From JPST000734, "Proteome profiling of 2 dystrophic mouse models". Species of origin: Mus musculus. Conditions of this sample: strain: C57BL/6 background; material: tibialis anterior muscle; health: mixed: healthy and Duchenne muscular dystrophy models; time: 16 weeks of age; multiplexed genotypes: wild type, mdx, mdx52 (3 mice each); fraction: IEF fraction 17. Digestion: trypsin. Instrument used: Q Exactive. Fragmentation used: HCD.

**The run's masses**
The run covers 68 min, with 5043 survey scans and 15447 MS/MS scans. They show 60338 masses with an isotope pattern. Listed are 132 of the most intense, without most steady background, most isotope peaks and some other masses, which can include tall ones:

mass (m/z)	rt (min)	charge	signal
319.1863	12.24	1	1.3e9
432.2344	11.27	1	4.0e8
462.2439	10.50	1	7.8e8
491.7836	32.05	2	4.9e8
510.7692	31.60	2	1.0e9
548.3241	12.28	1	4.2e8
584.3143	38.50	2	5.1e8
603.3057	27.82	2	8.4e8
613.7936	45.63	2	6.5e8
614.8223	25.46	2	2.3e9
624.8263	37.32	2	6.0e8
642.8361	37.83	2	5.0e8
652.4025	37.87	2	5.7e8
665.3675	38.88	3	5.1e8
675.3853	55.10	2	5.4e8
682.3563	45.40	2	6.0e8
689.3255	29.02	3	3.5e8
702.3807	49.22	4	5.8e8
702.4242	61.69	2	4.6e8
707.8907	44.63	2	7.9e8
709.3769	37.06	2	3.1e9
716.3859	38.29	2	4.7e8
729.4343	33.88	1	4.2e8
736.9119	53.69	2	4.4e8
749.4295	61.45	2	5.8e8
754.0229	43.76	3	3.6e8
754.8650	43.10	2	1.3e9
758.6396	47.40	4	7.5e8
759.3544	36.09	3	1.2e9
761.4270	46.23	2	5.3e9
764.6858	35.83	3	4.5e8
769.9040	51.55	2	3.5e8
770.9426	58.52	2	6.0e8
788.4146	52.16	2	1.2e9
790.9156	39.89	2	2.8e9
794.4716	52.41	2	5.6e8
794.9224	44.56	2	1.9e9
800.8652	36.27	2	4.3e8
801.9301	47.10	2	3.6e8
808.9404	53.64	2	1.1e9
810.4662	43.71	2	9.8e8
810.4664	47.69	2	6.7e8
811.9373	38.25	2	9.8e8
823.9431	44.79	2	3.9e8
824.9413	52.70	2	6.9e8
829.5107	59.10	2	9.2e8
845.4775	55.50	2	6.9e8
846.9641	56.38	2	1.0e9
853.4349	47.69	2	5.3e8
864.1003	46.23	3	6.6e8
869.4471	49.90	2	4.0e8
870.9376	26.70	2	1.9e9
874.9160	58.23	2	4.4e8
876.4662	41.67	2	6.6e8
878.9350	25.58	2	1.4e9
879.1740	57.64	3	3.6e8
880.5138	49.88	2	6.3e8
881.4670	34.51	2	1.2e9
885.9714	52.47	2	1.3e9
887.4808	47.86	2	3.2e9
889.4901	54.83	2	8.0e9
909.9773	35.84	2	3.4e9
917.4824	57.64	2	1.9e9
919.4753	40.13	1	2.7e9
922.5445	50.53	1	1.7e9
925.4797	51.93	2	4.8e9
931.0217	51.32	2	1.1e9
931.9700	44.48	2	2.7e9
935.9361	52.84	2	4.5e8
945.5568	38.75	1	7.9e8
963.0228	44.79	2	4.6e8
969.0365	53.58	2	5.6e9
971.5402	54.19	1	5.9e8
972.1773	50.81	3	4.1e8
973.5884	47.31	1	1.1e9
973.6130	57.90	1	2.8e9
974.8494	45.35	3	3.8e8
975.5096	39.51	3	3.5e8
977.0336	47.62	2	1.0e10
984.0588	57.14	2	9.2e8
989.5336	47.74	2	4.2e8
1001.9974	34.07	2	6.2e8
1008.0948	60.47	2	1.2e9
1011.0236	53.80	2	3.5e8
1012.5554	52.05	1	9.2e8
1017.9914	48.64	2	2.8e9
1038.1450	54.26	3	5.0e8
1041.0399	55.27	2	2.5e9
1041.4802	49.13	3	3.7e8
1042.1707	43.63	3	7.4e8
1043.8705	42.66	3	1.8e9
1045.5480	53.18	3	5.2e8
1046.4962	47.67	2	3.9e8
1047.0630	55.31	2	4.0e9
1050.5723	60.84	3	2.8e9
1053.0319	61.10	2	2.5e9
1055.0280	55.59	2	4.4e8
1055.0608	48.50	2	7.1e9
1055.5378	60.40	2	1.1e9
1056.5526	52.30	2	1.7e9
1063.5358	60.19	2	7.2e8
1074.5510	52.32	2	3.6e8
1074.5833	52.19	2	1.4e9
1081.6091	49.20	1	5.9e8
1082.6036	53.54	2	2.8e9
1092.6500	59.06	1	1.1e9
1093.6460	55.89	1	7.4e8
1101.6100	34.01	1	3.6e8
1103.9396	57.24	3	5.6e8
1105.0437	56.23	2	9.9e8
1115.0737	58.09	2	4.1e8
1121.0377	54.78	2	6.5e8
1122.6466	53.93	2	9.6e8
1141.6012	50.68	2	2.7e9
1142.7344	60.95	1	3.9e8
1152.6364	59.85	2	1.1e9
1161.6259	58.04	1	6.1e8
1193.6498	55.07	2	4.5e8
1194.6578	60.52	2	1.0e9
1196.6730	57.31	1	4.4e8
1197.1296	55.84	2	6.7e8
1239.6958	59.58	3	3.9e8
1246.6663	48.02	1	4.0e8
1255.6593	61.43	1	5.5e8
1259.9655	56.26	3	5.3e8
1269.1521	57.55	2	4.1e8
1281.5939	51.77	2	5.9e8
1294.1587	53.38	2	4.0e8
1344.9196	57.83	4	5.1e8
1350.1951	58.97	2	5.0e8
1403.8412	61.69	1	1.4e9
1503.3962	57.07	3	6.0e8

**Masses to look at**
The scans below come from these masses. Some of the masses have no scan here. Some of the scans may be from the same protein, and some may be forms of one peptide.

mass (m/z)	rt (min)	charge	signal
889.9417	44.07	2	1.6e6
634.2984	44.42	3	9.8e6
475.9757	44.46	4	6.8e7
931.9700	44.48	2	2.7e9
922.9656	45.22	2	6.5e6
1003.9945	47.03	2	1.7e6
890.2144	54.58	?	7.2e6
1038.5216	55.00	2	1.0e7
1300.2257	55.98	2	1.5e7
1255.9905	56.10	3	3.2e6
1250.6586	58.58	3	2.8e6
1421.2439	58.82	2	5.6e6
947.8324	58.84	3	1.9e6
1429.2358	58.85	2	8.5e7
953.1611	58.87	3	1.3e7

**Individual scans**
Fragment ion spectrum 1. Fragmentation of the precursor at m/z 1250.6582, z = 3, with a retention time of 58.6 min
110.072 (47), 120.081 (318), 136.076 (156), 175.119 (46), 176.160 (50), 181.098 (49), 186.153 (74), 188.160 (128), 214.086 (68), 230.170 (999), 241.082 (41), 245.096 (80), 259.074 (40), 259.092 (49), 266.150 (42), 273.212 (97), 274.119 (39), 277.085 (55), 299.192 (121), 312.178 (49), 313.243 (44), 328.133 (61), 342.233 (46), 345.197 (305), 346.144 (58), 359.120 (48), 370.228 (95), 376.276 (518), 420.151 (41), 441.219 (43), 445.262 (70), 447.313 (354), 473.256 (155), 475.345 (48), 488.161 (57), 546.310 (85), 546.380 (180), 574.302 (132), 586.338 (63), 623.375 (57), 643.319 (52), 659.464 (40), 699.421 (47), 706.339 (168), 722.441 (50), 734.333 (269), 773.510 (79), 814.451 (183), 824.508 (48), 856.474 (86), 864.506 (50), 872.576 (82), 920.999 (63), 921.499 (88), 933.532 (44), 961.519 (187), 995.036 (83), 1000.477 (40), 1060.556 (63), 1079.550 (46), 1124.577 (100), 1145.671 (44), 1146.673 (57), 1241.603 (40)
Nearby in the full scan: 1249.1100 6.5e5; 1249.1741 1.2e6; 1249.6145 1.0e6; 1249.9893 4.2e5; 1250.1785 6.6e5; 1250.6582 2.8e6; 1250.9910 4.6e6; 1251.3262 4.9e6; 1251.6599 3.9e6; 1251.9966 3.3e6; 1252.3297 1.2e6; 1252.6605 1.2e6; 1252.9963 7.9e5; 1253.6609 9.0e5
Candidate sequences:
- (tmt)-DQTC(cam)PPAIELK(tmt)EFMEVEEGTDVNIVAK(tmt) 99%
Protein: Titin (Ttn, A2ASS6)
Identified fragments: {"immonium F": 120.081, "intact tag": 230.170, "EE-H2O internal": 241.082, "EE internal": 259.092, "PPA internal": 266.150, "b1+": 345.197, "y1+": 376.276, "a2+": 445.262, "y2+": 447.313, "b2+": 473.256, "a3+": 546.310, "y3+": 546.380, "b3+": 574.302, "y4+": 659.464, "a4+": 706.339, "b4+": 734.333, "y5+": 773.510, "b11++": 856.474, "y6+": 872.576, "b12++": 920.999, "b12++ iso1": 921.499, "b15++": 1124.577, "y9+": 1145.671, "y9+ iso1": 1146.673, "b9+": 1241.603}

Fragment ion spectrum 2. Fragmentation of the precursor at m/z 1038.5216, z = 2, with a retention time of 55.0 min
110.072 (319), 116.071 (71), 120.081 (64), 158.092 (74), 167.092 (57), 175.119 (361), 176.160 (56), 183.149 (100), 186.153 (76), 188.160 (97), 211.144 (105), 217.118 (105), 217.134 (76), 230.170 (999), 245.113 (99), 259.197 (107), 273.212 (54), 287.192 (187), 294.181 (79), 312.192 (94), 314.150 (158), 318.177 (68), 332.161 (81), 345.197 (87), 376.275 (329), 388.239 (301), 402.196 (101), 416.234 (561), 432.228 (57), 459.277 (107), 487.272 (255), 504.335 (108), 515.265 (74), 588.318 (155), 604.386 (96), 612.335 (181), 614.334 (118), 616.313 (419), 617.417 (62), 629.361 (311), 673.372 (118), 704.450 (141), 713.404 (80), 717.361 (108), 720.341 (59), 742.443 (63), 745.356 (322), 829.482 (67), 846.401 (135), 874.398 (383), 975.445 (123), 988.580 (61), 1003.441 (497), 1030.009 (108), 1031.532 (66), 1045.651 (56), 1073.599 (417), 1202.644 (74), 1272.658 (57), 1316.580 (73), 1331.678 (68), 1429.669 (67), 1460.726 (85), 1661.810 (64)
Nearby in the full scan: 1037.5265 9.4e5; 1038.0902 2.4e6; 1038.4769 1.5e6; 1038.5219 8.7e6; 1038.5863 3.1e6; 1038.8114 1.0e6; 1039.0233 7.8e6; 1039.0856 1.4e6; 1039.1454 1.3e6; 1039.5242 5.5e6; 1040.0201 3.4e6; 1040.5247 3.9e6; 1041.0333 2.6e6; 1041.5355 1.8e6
Candidate sequences:
- (tmt)-GEAEEEEPFSLPLTE(me)R 90%
Protein: Titin (Ttn, A2ASS6)
Identified fragments: {"immonium F": 120.081, "y1-NH3+": 158.092, "y1+": 175.119, "LP-CO internal": 183.149, "LP internal": 211.144, "TE(me)-CO internal": 217.118, "intact tag": 230.170, "TE(me) internal": 245.113, "a1+": 259.197, "b1+": 287.192, "PLT-H2O internal": 294.181, "PLT internal": 312.192, "PFS-H2O internal": 314.150, "y2+": 318.177, "PFS internal": 332.161, "a2+": 388.239, "y3-NH3+": 402.196, "b2+": 416.234, "a3+": 459.277, "b3+": 487.272, "a4+": 588.318, "y5-NH3+": 612.335, "b4+": 616.313, "y5+": 629.361, "a5+": 717.361, "y6+": 742.443, "b5+": 745.356, "y7+": 829.482, "a6+": 846.401, "b6+": 874.398, "a7+": 975.445, "b7+": 1003.441, "precursor-NH3++": 1030.009, "y9+": 1073.599, "y10+": 1202.644, "b10-H2O+": 1316.580, "y11+": 1331.678, "b11-H2O+": 1429.669, "y12+": 1460.726}

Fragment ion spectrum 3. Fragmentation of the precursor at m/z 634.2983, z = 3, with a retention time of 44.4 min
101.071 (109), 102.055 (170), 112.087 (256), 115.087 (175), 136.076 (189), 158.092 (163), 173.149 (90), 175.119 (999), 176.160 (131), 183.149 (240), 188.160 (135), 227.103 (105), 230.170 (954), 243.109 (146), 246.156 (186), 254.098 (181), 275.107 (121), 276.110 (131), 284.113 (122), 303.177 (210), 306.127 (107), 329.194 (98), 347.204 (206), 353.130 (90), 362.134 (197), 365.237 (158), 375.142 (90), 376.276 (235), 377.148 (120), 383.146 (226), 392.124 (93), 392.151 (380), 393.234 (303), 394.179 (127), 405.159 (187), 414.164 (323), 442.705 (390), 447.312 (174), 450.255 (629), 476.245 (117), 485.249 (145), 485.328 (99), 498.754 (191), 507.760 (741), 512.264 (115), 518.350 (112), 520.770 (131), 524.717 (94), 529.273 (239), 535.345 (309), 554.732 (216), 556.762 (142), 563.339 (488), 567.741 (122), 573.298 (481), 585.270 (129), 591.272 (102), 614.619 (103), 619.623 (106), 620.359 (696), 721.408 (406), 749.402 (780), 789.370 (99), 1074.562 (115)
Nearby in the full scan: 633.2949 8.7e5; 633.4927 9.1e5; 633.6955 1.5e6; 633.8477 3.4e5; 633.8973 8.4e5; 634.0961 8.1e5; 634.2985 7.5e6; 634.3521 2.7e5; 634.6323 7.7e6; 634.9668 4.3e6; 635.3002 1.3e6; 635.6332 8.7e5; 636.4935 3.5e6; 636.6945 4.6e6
Candidate sequences:
- (tmt)-YGIGEPLDSEPETAR with a calcium ion in place of two protons (+37.947 Da) (unlocalised) 90%
Protein: Titin (Ttn, A2ASS6)
Identified fragments: {"immonium E": 102.055, "immonium R-NH3": 112.087, "immonium Y": 136.076, "y1-NH3+": 158.092, "y1+": 175.119, "EP internal": 227.103, "intact tag": 230.170, "y2+": 246.156, "y3-H2O+": 329.194, "y3+": 347.204, "y6-NH3++": 362.134, "a1+": 365.237, "b1+": 393.234, "y7-H2O++": 405.159, "y7++": 414.164, "b2+": 450.255, "y4+": 476.245, "a3+": 535.345, "b3+": 563.339, "y10-H2O++": 567.741, "y5+": 573.298, "b4+": 620.359, "a5+": 721.408, "b5+": 749.402, "b8+": 1074.562}

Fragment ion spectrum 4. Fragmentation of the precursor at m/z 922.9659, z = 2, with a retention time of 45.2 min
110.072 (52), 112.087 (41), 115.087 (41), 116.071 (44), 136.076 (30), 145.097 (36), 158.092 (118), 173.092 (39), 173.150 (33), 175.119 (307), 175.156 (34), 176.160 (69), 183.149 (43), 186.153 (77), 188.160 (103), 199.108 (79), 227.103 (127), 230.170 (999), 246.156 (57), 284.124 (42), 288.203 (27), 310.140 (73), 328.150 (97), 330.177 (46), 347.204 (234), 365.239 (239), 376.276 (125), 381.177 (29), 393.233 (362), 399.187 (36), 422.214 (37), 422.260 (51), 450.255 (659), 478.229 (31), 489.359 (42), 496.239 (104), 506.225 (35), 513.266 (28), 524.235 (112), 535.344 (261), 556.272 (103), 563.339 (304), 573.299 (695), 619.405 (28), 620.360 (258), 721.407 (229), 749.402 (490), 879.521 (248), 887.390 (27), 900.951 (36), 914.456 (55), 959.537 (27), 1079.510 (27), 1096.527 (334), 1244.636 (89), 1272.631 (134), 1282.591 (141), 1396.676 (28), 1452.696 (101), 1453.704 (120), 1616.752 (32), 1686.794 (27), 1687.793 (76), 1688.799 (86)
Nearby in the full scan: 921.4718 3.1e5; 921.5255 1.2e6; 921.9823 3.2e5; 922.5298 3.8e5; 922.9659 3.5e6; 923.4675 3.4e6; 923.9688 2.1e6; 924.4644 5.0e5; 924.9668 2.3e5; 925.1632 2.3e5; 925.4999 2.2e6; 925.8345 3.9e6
Compared with scan 3, the neutral mass is about 55.96 Da lighter. Recurring here: scan 3's b2+, b3+, b4+, b5+, y1+, y2+, y3+ and y5+.
Candidate sequences:
- (tmt)-YGIGEPLD(-h2o)SEPETAR 65%
- (tmt)-YGIGEPLDS(-h2o)EPETAR 15%
- (tmt)-YGIGEPLDSE(-h2o)PETAR 10%
The site of the modification is ambiguous.
Protein: Titin (Ttn, A2ASS6)
Identified fragments under the best match: {"immonium R-NH3": 112.087, "immonium Y": 136.076, "TA-CO internal": 145.097, "y1-NH3+": 158.092, "TA internal": 173.092, "y1+": 175.119, "EP-CO internal": 199.108, "EP internal": 227.103, "intact tag": 230.170, "y2+": 246.156, "GEP internal": 284.124, "PET-H2O internal": 310.140, "PET internal": 328.150, "y3-NH3+": 330.177, "y3+": 347.204, "a1+": 365.239, "b1+": 393.233, "PETA internal": 399.187, "a2+": 422.260, "b2+": 450.255, "PLD(-h2o)SE internal": 524.235, "a3+": 535.344, "y5-NH3+": 556.272, "b3+": 563.339, "y5+": 573.299, "b4+": 620.360, "a5+": 721.407, "b5+": 749.402, "precursor-NH3++": 914.456, "b7+": 959.537, "y10-NH3+": 1079.510, "y10+": 1096.527, "a10+": 1244.636, "b10+": 1272.631, "y12+": 1282.591, "y14+": 1452.696, "y14+ iso1": 1453.704}

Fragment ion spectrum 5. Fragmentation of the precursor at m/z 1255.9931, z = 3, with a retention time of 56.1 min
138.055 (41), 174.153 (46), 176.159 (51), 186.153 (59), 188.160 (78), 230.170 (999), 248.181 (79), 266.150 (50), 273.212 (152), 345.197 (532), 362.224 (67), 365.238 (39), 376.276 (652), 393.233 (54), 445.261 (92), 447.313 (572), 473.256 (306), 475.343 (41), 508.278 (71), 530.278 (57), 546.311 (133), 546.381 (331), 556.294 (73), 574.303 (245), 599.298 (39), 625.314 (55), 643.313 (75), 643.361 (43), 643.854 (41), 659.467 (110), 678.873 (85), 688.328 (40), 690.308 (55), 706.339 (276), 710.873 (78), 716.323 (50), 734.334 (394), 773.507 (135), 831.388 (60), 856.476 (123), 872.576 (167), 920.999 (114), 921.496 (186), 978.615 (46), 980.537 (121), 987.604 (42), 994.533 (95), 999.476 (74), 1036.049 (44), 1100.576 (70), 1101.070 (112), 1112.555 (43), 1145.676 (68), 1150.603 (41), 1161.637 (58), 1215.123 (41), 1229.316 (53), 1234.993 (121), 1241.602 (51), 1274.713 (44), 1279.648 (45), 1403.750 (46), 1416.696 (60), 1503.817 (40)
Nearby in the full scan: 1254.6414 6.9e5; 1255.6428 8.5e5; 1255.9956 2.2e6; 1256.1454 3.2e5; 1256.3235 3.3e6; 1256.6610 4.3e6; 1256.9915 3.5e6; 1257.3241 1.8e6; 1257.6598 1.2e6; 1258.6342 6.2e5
Against scan 1, this peptide measures about 16.00 Da heavier. The peaks in common include scan 1's b12++, y1+, y2+, y3+, y4+, y5+, y6+ and y9+.
Candidate sequences:
- (tmt)-DQTC(cam)PPAIELK(tmt)EFM(ox)EVEEGTDVNIVAK(tmt) 99%
Protein: Titin (Ttn, A2ASS6)
Identified fragments: {"intact tag": 230.170, "PPA internal": 266.150, "b1+": 345.197, "y1+": 376.276, "a2+": 445.261, "y2+": 447.313, "b2+": 473.256, "PPAIE internal": 508.278, "a3+": 546.311, "y3+": 546.381, "b3-H2O+": 556.294, "b3+": 574.303, "y4+": 659.467, "a4+": 706.339, "b4-H2O+": 716.323, "b4+": 734.334, "y5+": 773.507, "b5+": 831.388, "b11++": 856.476, "y6+": 872.576, "b12++": 920.999, "b12++ iso1": 921.496, "y7+": 987.604, "b13++": 994.533, "b7+": 999.476, "b8+": 1112.555, "y9+": 1145.676, "b9+": 1241.602, "y10+": 1274.713, "y11+": 1403.750}

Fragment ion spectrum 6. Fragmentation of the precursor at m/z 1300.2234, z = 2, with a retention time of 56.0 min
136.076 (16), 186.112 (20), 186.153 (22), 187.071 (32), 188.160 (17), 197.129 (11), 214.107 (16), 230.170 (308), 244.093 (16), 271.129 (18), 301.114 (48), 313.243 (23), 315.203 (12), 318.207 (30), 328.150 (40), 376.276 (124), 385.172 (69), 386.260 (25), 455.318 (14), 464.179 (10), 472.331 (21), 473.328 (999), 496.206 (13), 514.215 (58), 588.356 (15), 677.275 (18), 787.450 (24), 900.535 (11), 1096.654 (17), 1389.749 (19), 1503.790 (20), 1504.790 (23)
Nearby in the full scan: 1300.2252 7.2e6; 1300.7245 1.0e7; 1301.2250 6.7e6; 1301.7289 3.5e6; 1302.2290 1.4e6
Candidate sequences:
- (tmt)-IGGGEYIELK(succ)NPVIAQDPK(tmt) 35%
Protein: Titin (Ttn, A2ASS6), if the peptide is right
Identified fragments: {"immonium Y": 136.076, "GE internal": 187.071, "PV internal": 197.129, "intact tag": 230.170, "QD internal": 244.093, "GGGE internal": 301.114, "y1+": 376.276, "y2-H2O+": 455.318, "y2+": 473.328, "y3+": 588.356, "y5+": 787.450, "y6+": 900.535, "y8+": 1096.654, "b10+": 1389.749, "b11+": 1503.790, "b11+ iso1": 1504.790}

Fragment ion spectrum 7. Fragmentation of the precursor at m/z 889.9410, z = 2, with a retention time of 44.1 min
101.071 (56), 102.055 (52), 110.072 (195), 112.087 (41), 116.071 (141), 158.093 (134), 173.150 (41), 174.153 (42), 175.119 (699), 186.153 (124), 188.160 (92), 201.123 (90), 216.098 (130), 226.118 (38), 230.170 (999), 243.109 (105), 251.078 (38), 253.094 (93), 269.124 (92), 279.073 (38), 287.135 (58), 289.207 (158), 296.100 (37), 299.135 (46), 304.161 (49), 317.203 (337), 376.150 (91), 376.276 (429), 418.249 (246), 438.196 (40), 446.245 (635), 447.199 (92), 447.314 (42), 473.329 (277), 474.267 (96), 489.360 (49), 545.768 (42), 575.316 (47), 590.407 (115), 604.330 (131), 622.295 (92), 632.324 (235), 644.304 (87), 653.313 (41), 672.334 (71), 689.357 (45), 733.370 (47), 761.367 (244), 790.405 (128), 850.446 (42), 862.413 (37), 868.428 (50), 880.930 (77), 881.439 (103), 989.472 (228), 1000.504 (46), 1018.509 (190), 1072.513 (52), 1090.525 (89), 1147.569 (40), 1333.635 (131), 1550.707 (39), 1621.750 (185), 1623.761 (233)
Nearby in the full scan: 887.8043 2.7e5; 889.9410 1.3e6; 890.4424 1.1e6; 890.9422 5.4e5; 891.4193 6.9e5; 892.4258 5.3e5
Candidate sequences:
- (tmt)-SEWEEVTNTAVER 99%
Protein: Titin (Ttn, A2ASS6)
Identified fragments: {"immonium E": 102.055, "immonium R-NH3": 112.087, "y1-NH3+": 158.093, "y1+": 175.119, "VT internal": 201.123, "TN internal": 216.098, "intact tag": 230.170, "y2-NH3+": 287.135, "a1+": 289.207, "y2+": 304.161, "b1+": 317.203, "a2+": 418.249, "b2+": 446.245, "y4+": 474.267, "y5+": 575.316, "a3+": 604.330, "b3+": 632.324, "y6-NH3+": 672.334, "y6+": 689.357, "a4+": 733.370, "b4+": 761.367, "y7+": 790.405, "precursor-H2O++": 880.930, "precursor-H2O++ iso1": 881.439, "b6+": 989.472, "y9-H2O+": 1000.504, "y9+": 1018.509, "b7-H2O+": 1072.513, "b7+": 1090.525, "y10+": 1147.569, "y11+": 1333.635}

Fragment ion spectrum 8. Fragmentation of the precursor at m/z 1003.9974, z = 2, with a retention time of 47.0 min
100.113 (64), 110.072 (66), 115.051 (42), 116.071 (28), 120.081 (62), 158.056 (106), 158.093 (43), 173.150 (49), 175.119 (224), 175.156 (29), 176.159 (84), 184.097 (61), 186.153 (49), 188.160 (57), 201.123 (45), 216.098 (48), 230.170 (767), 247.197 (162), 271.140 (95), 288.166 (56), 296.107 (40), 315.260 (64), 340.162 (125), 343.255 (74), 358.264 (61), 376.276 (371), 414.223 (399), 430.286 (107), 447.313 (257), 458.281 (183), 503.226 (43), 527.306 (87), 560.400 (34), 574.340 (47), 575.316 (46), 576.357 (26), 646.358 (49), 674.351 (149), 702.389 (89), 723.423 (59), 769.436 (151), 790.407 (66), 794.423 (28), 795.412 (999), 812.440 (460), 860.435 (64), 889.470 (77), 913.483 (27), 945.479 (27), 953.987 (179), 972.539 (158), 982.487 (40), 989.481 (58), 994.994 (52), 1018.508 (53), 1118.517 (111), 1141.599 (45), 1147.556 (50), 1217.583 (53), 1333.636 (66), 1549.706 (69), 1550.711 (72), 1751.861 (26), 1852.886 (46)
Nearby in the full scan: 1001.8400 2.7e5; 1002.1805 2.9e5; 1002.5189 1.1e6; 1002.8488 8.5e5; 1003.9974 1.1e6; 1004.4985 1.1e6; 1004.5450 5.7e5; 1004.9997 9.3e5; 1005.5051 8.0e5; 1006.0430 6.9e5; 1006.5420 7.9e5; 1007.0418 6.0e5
Relative to scan 7, this peptide measures about 228.11 Da heavier. Shared peaks include that scan's y1+, y5+, y7+, y9+, y10+ and y11+. Shifted by that mass: that scan's b2+ to 674.351 (b3+ here), b3+ to 860.435 (b4+ here), b4+ to 989.481 (b5+ here), b6+ to 1217.583 (b7+ here).
Candidate sequences:
- (tmt)-K(succ)SEWEEVTNTAVER 90%
Protein: Titin (Ttn, A2ASS6)
Identified fragments: {"y1-NH3+": 158.093, "y1+": 175.119, "intact tag": 230.170, "a1+": 430.286, "b1+": 458.281, "b2-H2O+": 527.306, "y5+": 575.316, "a3+": 646.358, "b3+": 674.351, "y7+": 790.407, "b4+": 860.435, "y8+": 889.470, "b5+": 989.481, "precursor-H2O++": 994.994, "y9+": 1018.508, "b6+": 1118.517, "y10+": 1147.556, "b7+": 1217.583, "y11+": 1333.636, "y13+": 1549.706, "y13+ iso1": 1550.711}

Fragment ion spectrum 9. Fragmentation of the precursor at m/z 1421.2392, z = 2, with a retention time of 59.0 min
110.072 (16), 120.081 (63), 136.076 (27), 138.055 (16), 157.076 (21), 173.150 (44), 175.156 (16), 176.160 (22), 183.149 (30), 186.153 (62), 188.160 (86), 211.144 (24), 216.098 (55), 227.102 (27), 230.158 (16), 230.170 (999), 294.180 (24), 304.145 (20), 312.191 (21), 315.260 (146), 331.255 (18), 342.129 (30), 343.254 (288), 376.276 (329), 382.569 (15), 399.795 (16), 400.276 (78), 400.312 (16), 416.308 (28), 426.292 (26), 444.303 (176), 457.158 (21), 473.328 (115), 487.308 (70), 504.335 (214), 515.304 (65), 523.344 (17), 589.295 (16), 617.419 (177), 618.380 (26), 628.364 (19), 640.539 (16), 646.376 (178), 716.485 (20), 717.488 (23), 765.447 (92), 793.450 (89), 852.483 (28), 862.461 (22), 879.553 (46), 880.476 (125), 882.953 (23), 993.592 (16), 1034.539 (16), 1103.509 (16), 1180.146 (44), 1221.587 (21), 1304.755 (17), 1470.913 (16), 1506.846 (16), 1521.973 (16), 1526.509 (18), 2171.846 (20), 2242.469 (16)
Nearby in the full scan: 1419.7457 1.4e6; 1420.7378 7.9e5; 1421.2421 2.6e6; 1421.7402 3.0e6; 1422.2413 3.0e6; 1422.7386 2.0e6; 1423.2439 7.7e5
Candidate sequences:
- (tmt)-LTW(ox)FSPEDDGGSPITNYVIQK(tmt) 90%
Protein: Titin (Ttn, A2ASS6)
Identified fragments: {"immonium F": 120.081, "immonium Y": 136.076, "PI-CO internal": 183.149, "PI internal": 211.144, "TN internal": 216.098, "PE internal": 227.102, "intact tag": 230.170, "PIT-H2O internal": 294.180, "PIT internal": 312.191, "a1+": 315.260, "PED internal": 342.129, "b1+": 343.254, "y1+": 376.276, "a2+": 416.308, "b2-H2O+": 426.292, "b2+": 444.303, "PEDD internal": 457.158, "y2-NH3+": 487.308, "y2+": 504.335, "PITNY internal": 589.295, "y3+": 617.419, "a3+": 618.380, "b3-H2O+": 628.364, "b3+": 646.376, "y4+": 716.485, "a4+": 765.447, "b4+": 793.450, "a5+": 852.483, "b5-H2O+": 862.461, "y5+": 879.553, "b5+": 880.476, "y6+": 993.592, "b8+": 1221.587}

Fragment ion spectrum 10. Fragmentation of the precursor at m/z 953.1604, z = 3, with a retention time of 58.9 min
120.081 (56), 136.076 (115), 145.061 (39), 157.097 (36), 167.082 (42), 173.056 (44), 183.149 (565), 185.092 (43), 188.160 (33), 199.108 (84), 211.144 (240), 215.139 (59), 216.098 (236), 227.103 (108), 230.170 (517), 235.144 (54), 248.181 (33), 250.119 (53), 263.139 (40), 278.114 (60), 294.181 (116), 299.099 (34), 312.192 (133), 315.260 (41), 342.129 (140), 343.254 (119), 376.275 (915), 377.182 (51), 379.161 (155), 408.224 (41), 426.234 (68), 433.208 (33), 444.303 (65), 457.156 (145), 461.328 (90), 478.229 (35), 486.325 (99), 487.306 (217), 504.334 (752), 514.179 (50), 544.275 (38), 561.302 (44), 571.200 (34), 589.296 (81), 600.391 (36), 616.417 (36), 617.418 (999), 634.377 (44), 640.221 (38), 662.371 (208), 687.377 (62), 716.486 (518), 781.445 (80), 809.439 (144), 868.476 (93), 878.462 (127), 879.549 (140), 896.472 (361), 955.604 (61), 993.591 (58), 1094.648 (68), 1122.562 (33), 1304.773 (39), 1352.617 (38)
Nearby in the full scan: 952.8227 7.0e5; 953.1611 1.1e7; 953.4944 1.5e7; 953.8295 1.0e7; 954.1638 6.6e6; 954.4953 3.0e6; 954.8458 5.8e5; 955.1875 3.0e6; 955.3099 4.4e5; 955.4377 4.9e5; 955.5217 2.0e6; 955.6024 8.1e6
Compared with scan 9, the neutral mass is about 16.00 Da heavier. Recurring here: scan 9's b1+, b2+, y1+, y2+, y3+, y4+, y5+ and y6+. Shifted by that mass: scan 9's b3+ to 662.371, b4+ to 809.439, b5+ to 896.472.
Candidate sequences:
- (tmt)-LTW(diox)FSPEDDGGSPITNYVIQK(tmt) 90%
Protein: Titin (Ttn, A2ASS6)
Identified fragments: {"immonium F": 120.081, "immonium Y": 136.076, "GS internal": 145.061, "SP-CO internal": 157.097, "SP-H2O internal": 167.082, "DG internal": 173.056, "PI-CO internal": 183.149, "SP internal": 185.092, "PE-CO internal": 199.108, "PI internal": 211.144, "IT internal": 215.139, "TN internal": 216.098, "PE internal": 227.103, "intact tag": 230.170, "YV-CO internal": 235.144, "NY-CO internal": 250.119, "YV internal": 263.139, "NY internal": 278.114, "PIT-H2O internal": 294.181, "PIT internal": 312.192, "a1+": 315.260, "PED internal": 342.129, "b1+": 343.254, "y1+": 376.275, "NYV internal": 377.182, "TNY internal": 379.161, "PITN internal": 426.234, "b2+": 444.303, "PEDD internal": 457.156, "TNYV internal": 478.229, "y2-H2O+": 486.325, "y2-NH3+": 487.306, "y2+": 504.334, "PEDDG internal": 514.179, "PEDDGG internal": 571.200, "PITNY internal": 589.296, "y3-NH3+": 600.391, "y3+": 617.418, "a3+": 634.377, "b3+": 662.371, "y4+": 716.486, "a4+": 781.445, "b4+": 809.439, "a5+": 868.476, "b5-H2O+": 878.462, "y5+": 879.549, "b5+": 896.472, "y6+": 993.591, "y7+": 1094.648, "b7+": 1122.562, "y9+": 1304.773, "b9+": 1352.617}

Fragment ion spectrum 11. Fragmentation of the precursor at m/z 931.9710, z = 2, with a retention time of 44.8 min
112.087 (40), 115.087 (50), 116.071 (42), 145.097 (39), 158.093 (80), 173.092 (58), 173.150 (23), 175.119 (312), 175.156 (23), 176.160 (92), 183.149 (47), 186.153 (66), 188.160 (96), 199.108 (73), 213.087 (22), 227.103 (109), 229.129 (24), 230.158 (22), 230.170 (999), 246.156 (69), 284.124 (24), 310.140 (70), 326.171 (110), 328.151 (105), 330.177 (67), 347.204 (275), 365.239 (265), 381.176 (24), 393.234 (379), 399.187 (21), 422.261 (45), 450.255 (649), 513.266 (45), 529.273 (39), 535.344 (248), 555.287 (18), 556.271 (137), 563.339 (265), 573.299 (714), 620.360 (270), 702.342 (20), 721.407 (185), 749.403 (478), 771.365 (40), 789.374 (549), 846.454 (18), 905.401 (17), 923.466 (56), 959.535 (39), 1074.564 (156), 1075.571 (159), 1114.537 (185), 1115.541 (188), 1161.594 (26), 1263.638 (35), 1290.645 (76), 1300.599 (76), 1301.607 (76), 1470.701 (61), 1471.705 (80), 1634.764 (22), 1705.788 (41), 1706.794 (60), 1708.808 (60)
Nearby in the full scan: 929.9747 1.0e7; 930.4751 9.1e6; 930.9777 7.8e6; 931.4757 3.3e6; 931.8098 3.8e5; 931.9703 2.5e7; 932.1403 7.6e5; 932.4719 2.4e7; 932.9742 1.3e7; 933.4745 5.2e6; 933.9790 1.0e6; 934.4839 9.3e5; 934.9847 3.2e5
Compared with scan 3, the neutral mass is about 37.95 Da lighter. Recurring here: that scan's b3+, b4+, b5+, b8+, y1+, y2+, y3+ and y5+.
Candidate sequences:
- (tmt)-YGIGEPLDSEPETAR 99%
Protein: Titin (Ttn, A2ASS6)
Identified fragments: {"immonium R-NH3": 112.087, "TA-CO internal": 145.097, "y1-NH3+": 158.093, "TA internal": 173.092, "y1+": 175.119, "EP-CO internal": 199.108, "EP internal": 227.103, "y2-NH3+": 229.129, "intact tag": 230.170, "y2+": 246.156, "GEP internal": 284.124, "PET-H2O internal": 310.140, "PLD internal": 326.171, "PET internal": 328.151, "y3-NH3+": 330.177, "y3+": 347.204, "a1+": 365.239, "b1+": 393.234, "PETA internal": 399.187, "a2+": 422.261, "b2+": 450.255, "a3+": 535.344, "y5-H2O+": 555.287, "y5-NH3+": 556.271, "b3+": 563.339, "y5+": 573.299, "b4+": 620.360, "y6+": 702.342, "a5+": 721.407, "b5+": 749.403, "y7-H2O+": 771.365, "y7+": 789.374, "b6+": 846.454, "b7+": 959.535, "b8+": 1074.564, "b8+ iso1": 1075.571, "y10+": 1114.537, "y10+ iso1": 1115.541, "b9+": 1161.594, "b10+": 1290.645, "y12+": 1300.599, "y12+ iso1": 1301.607, "y14+": 1470.701, "y14+ iso1": 1471.705}

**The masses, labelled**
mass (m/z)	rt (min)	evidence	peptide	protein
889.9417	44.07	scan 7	(tmt)-SEWEEVTNTAVER	Ttn
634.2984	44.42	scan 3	(tmt)-YGIGEPLDSEPETAR, carrying a calcium ion in place of two protons (+37.947 Da) at an undetermined site	Ttn
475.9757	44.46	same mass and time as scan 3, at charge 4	(tmt)-YGIGEPLDSEPETAR with a calcium ion in place of two protons (+37.947 Da) (unlocalised)	Ttn
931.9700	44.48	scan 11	(tmt)-YGIGEPLDSEPETAR	Ttn
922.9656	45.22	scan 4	(tmt)-YGIGEPLD(-h2o)SEPETAR (site uncertain)	Ttn
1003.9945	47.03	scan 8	(tmt)-K(succ)SEWEEVTNTAVER	Ttn
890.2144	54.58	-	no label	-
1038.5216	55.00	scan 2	(tmt)-GEAEEEEPFSLPLTE(me)R	Ttn
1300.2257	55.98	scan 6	(tmt)-IGGGEYIELK(succ)NPVIAQDPK(tmt) (only a guess)	Ttn, if the peptide is right
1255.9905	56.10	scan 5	(tmt)-DQTC(cam)PPAIELK(tmt)EFM(ox)EVEEGTDVNIVAK(tmt)	Ttn
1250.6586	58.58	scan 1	(tmt)-DQTC(cam)PPAIELK(tmt)EFMEVEEGTDVNIVAK(tmt)	Ttn
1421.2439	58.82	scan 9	(tmt)-LTW(ox)FSPEDDGGSPITNYVIQK(tmt)	Ttn
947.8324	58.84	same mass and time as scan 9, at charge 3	(tmt)-LTW(ox)FSPEDDGGSPITNYVIQK(tmt)	Ttn
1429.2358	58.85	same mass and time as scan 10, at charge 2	(tmt)-LTW(diox)FSPEDDGGSPITNYVIQK(tmt)	Ttn
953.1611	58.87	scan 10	(tmt)-LTW(diox)FSPEDDGGSPITNYVIQK(tmt)	Ttn

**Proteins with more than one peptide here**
- Scans 1, 2, 3, 4, 5, 7, 8, 9, 10 and 11: 6 peptides of Titin (Ttn, A2ASS6). These scans cover residues 16527-16542, 17332-17345, 17902-17928, 18086-18100 and 18424-18444 of its 35213 residues. Scan 6 may belong here too.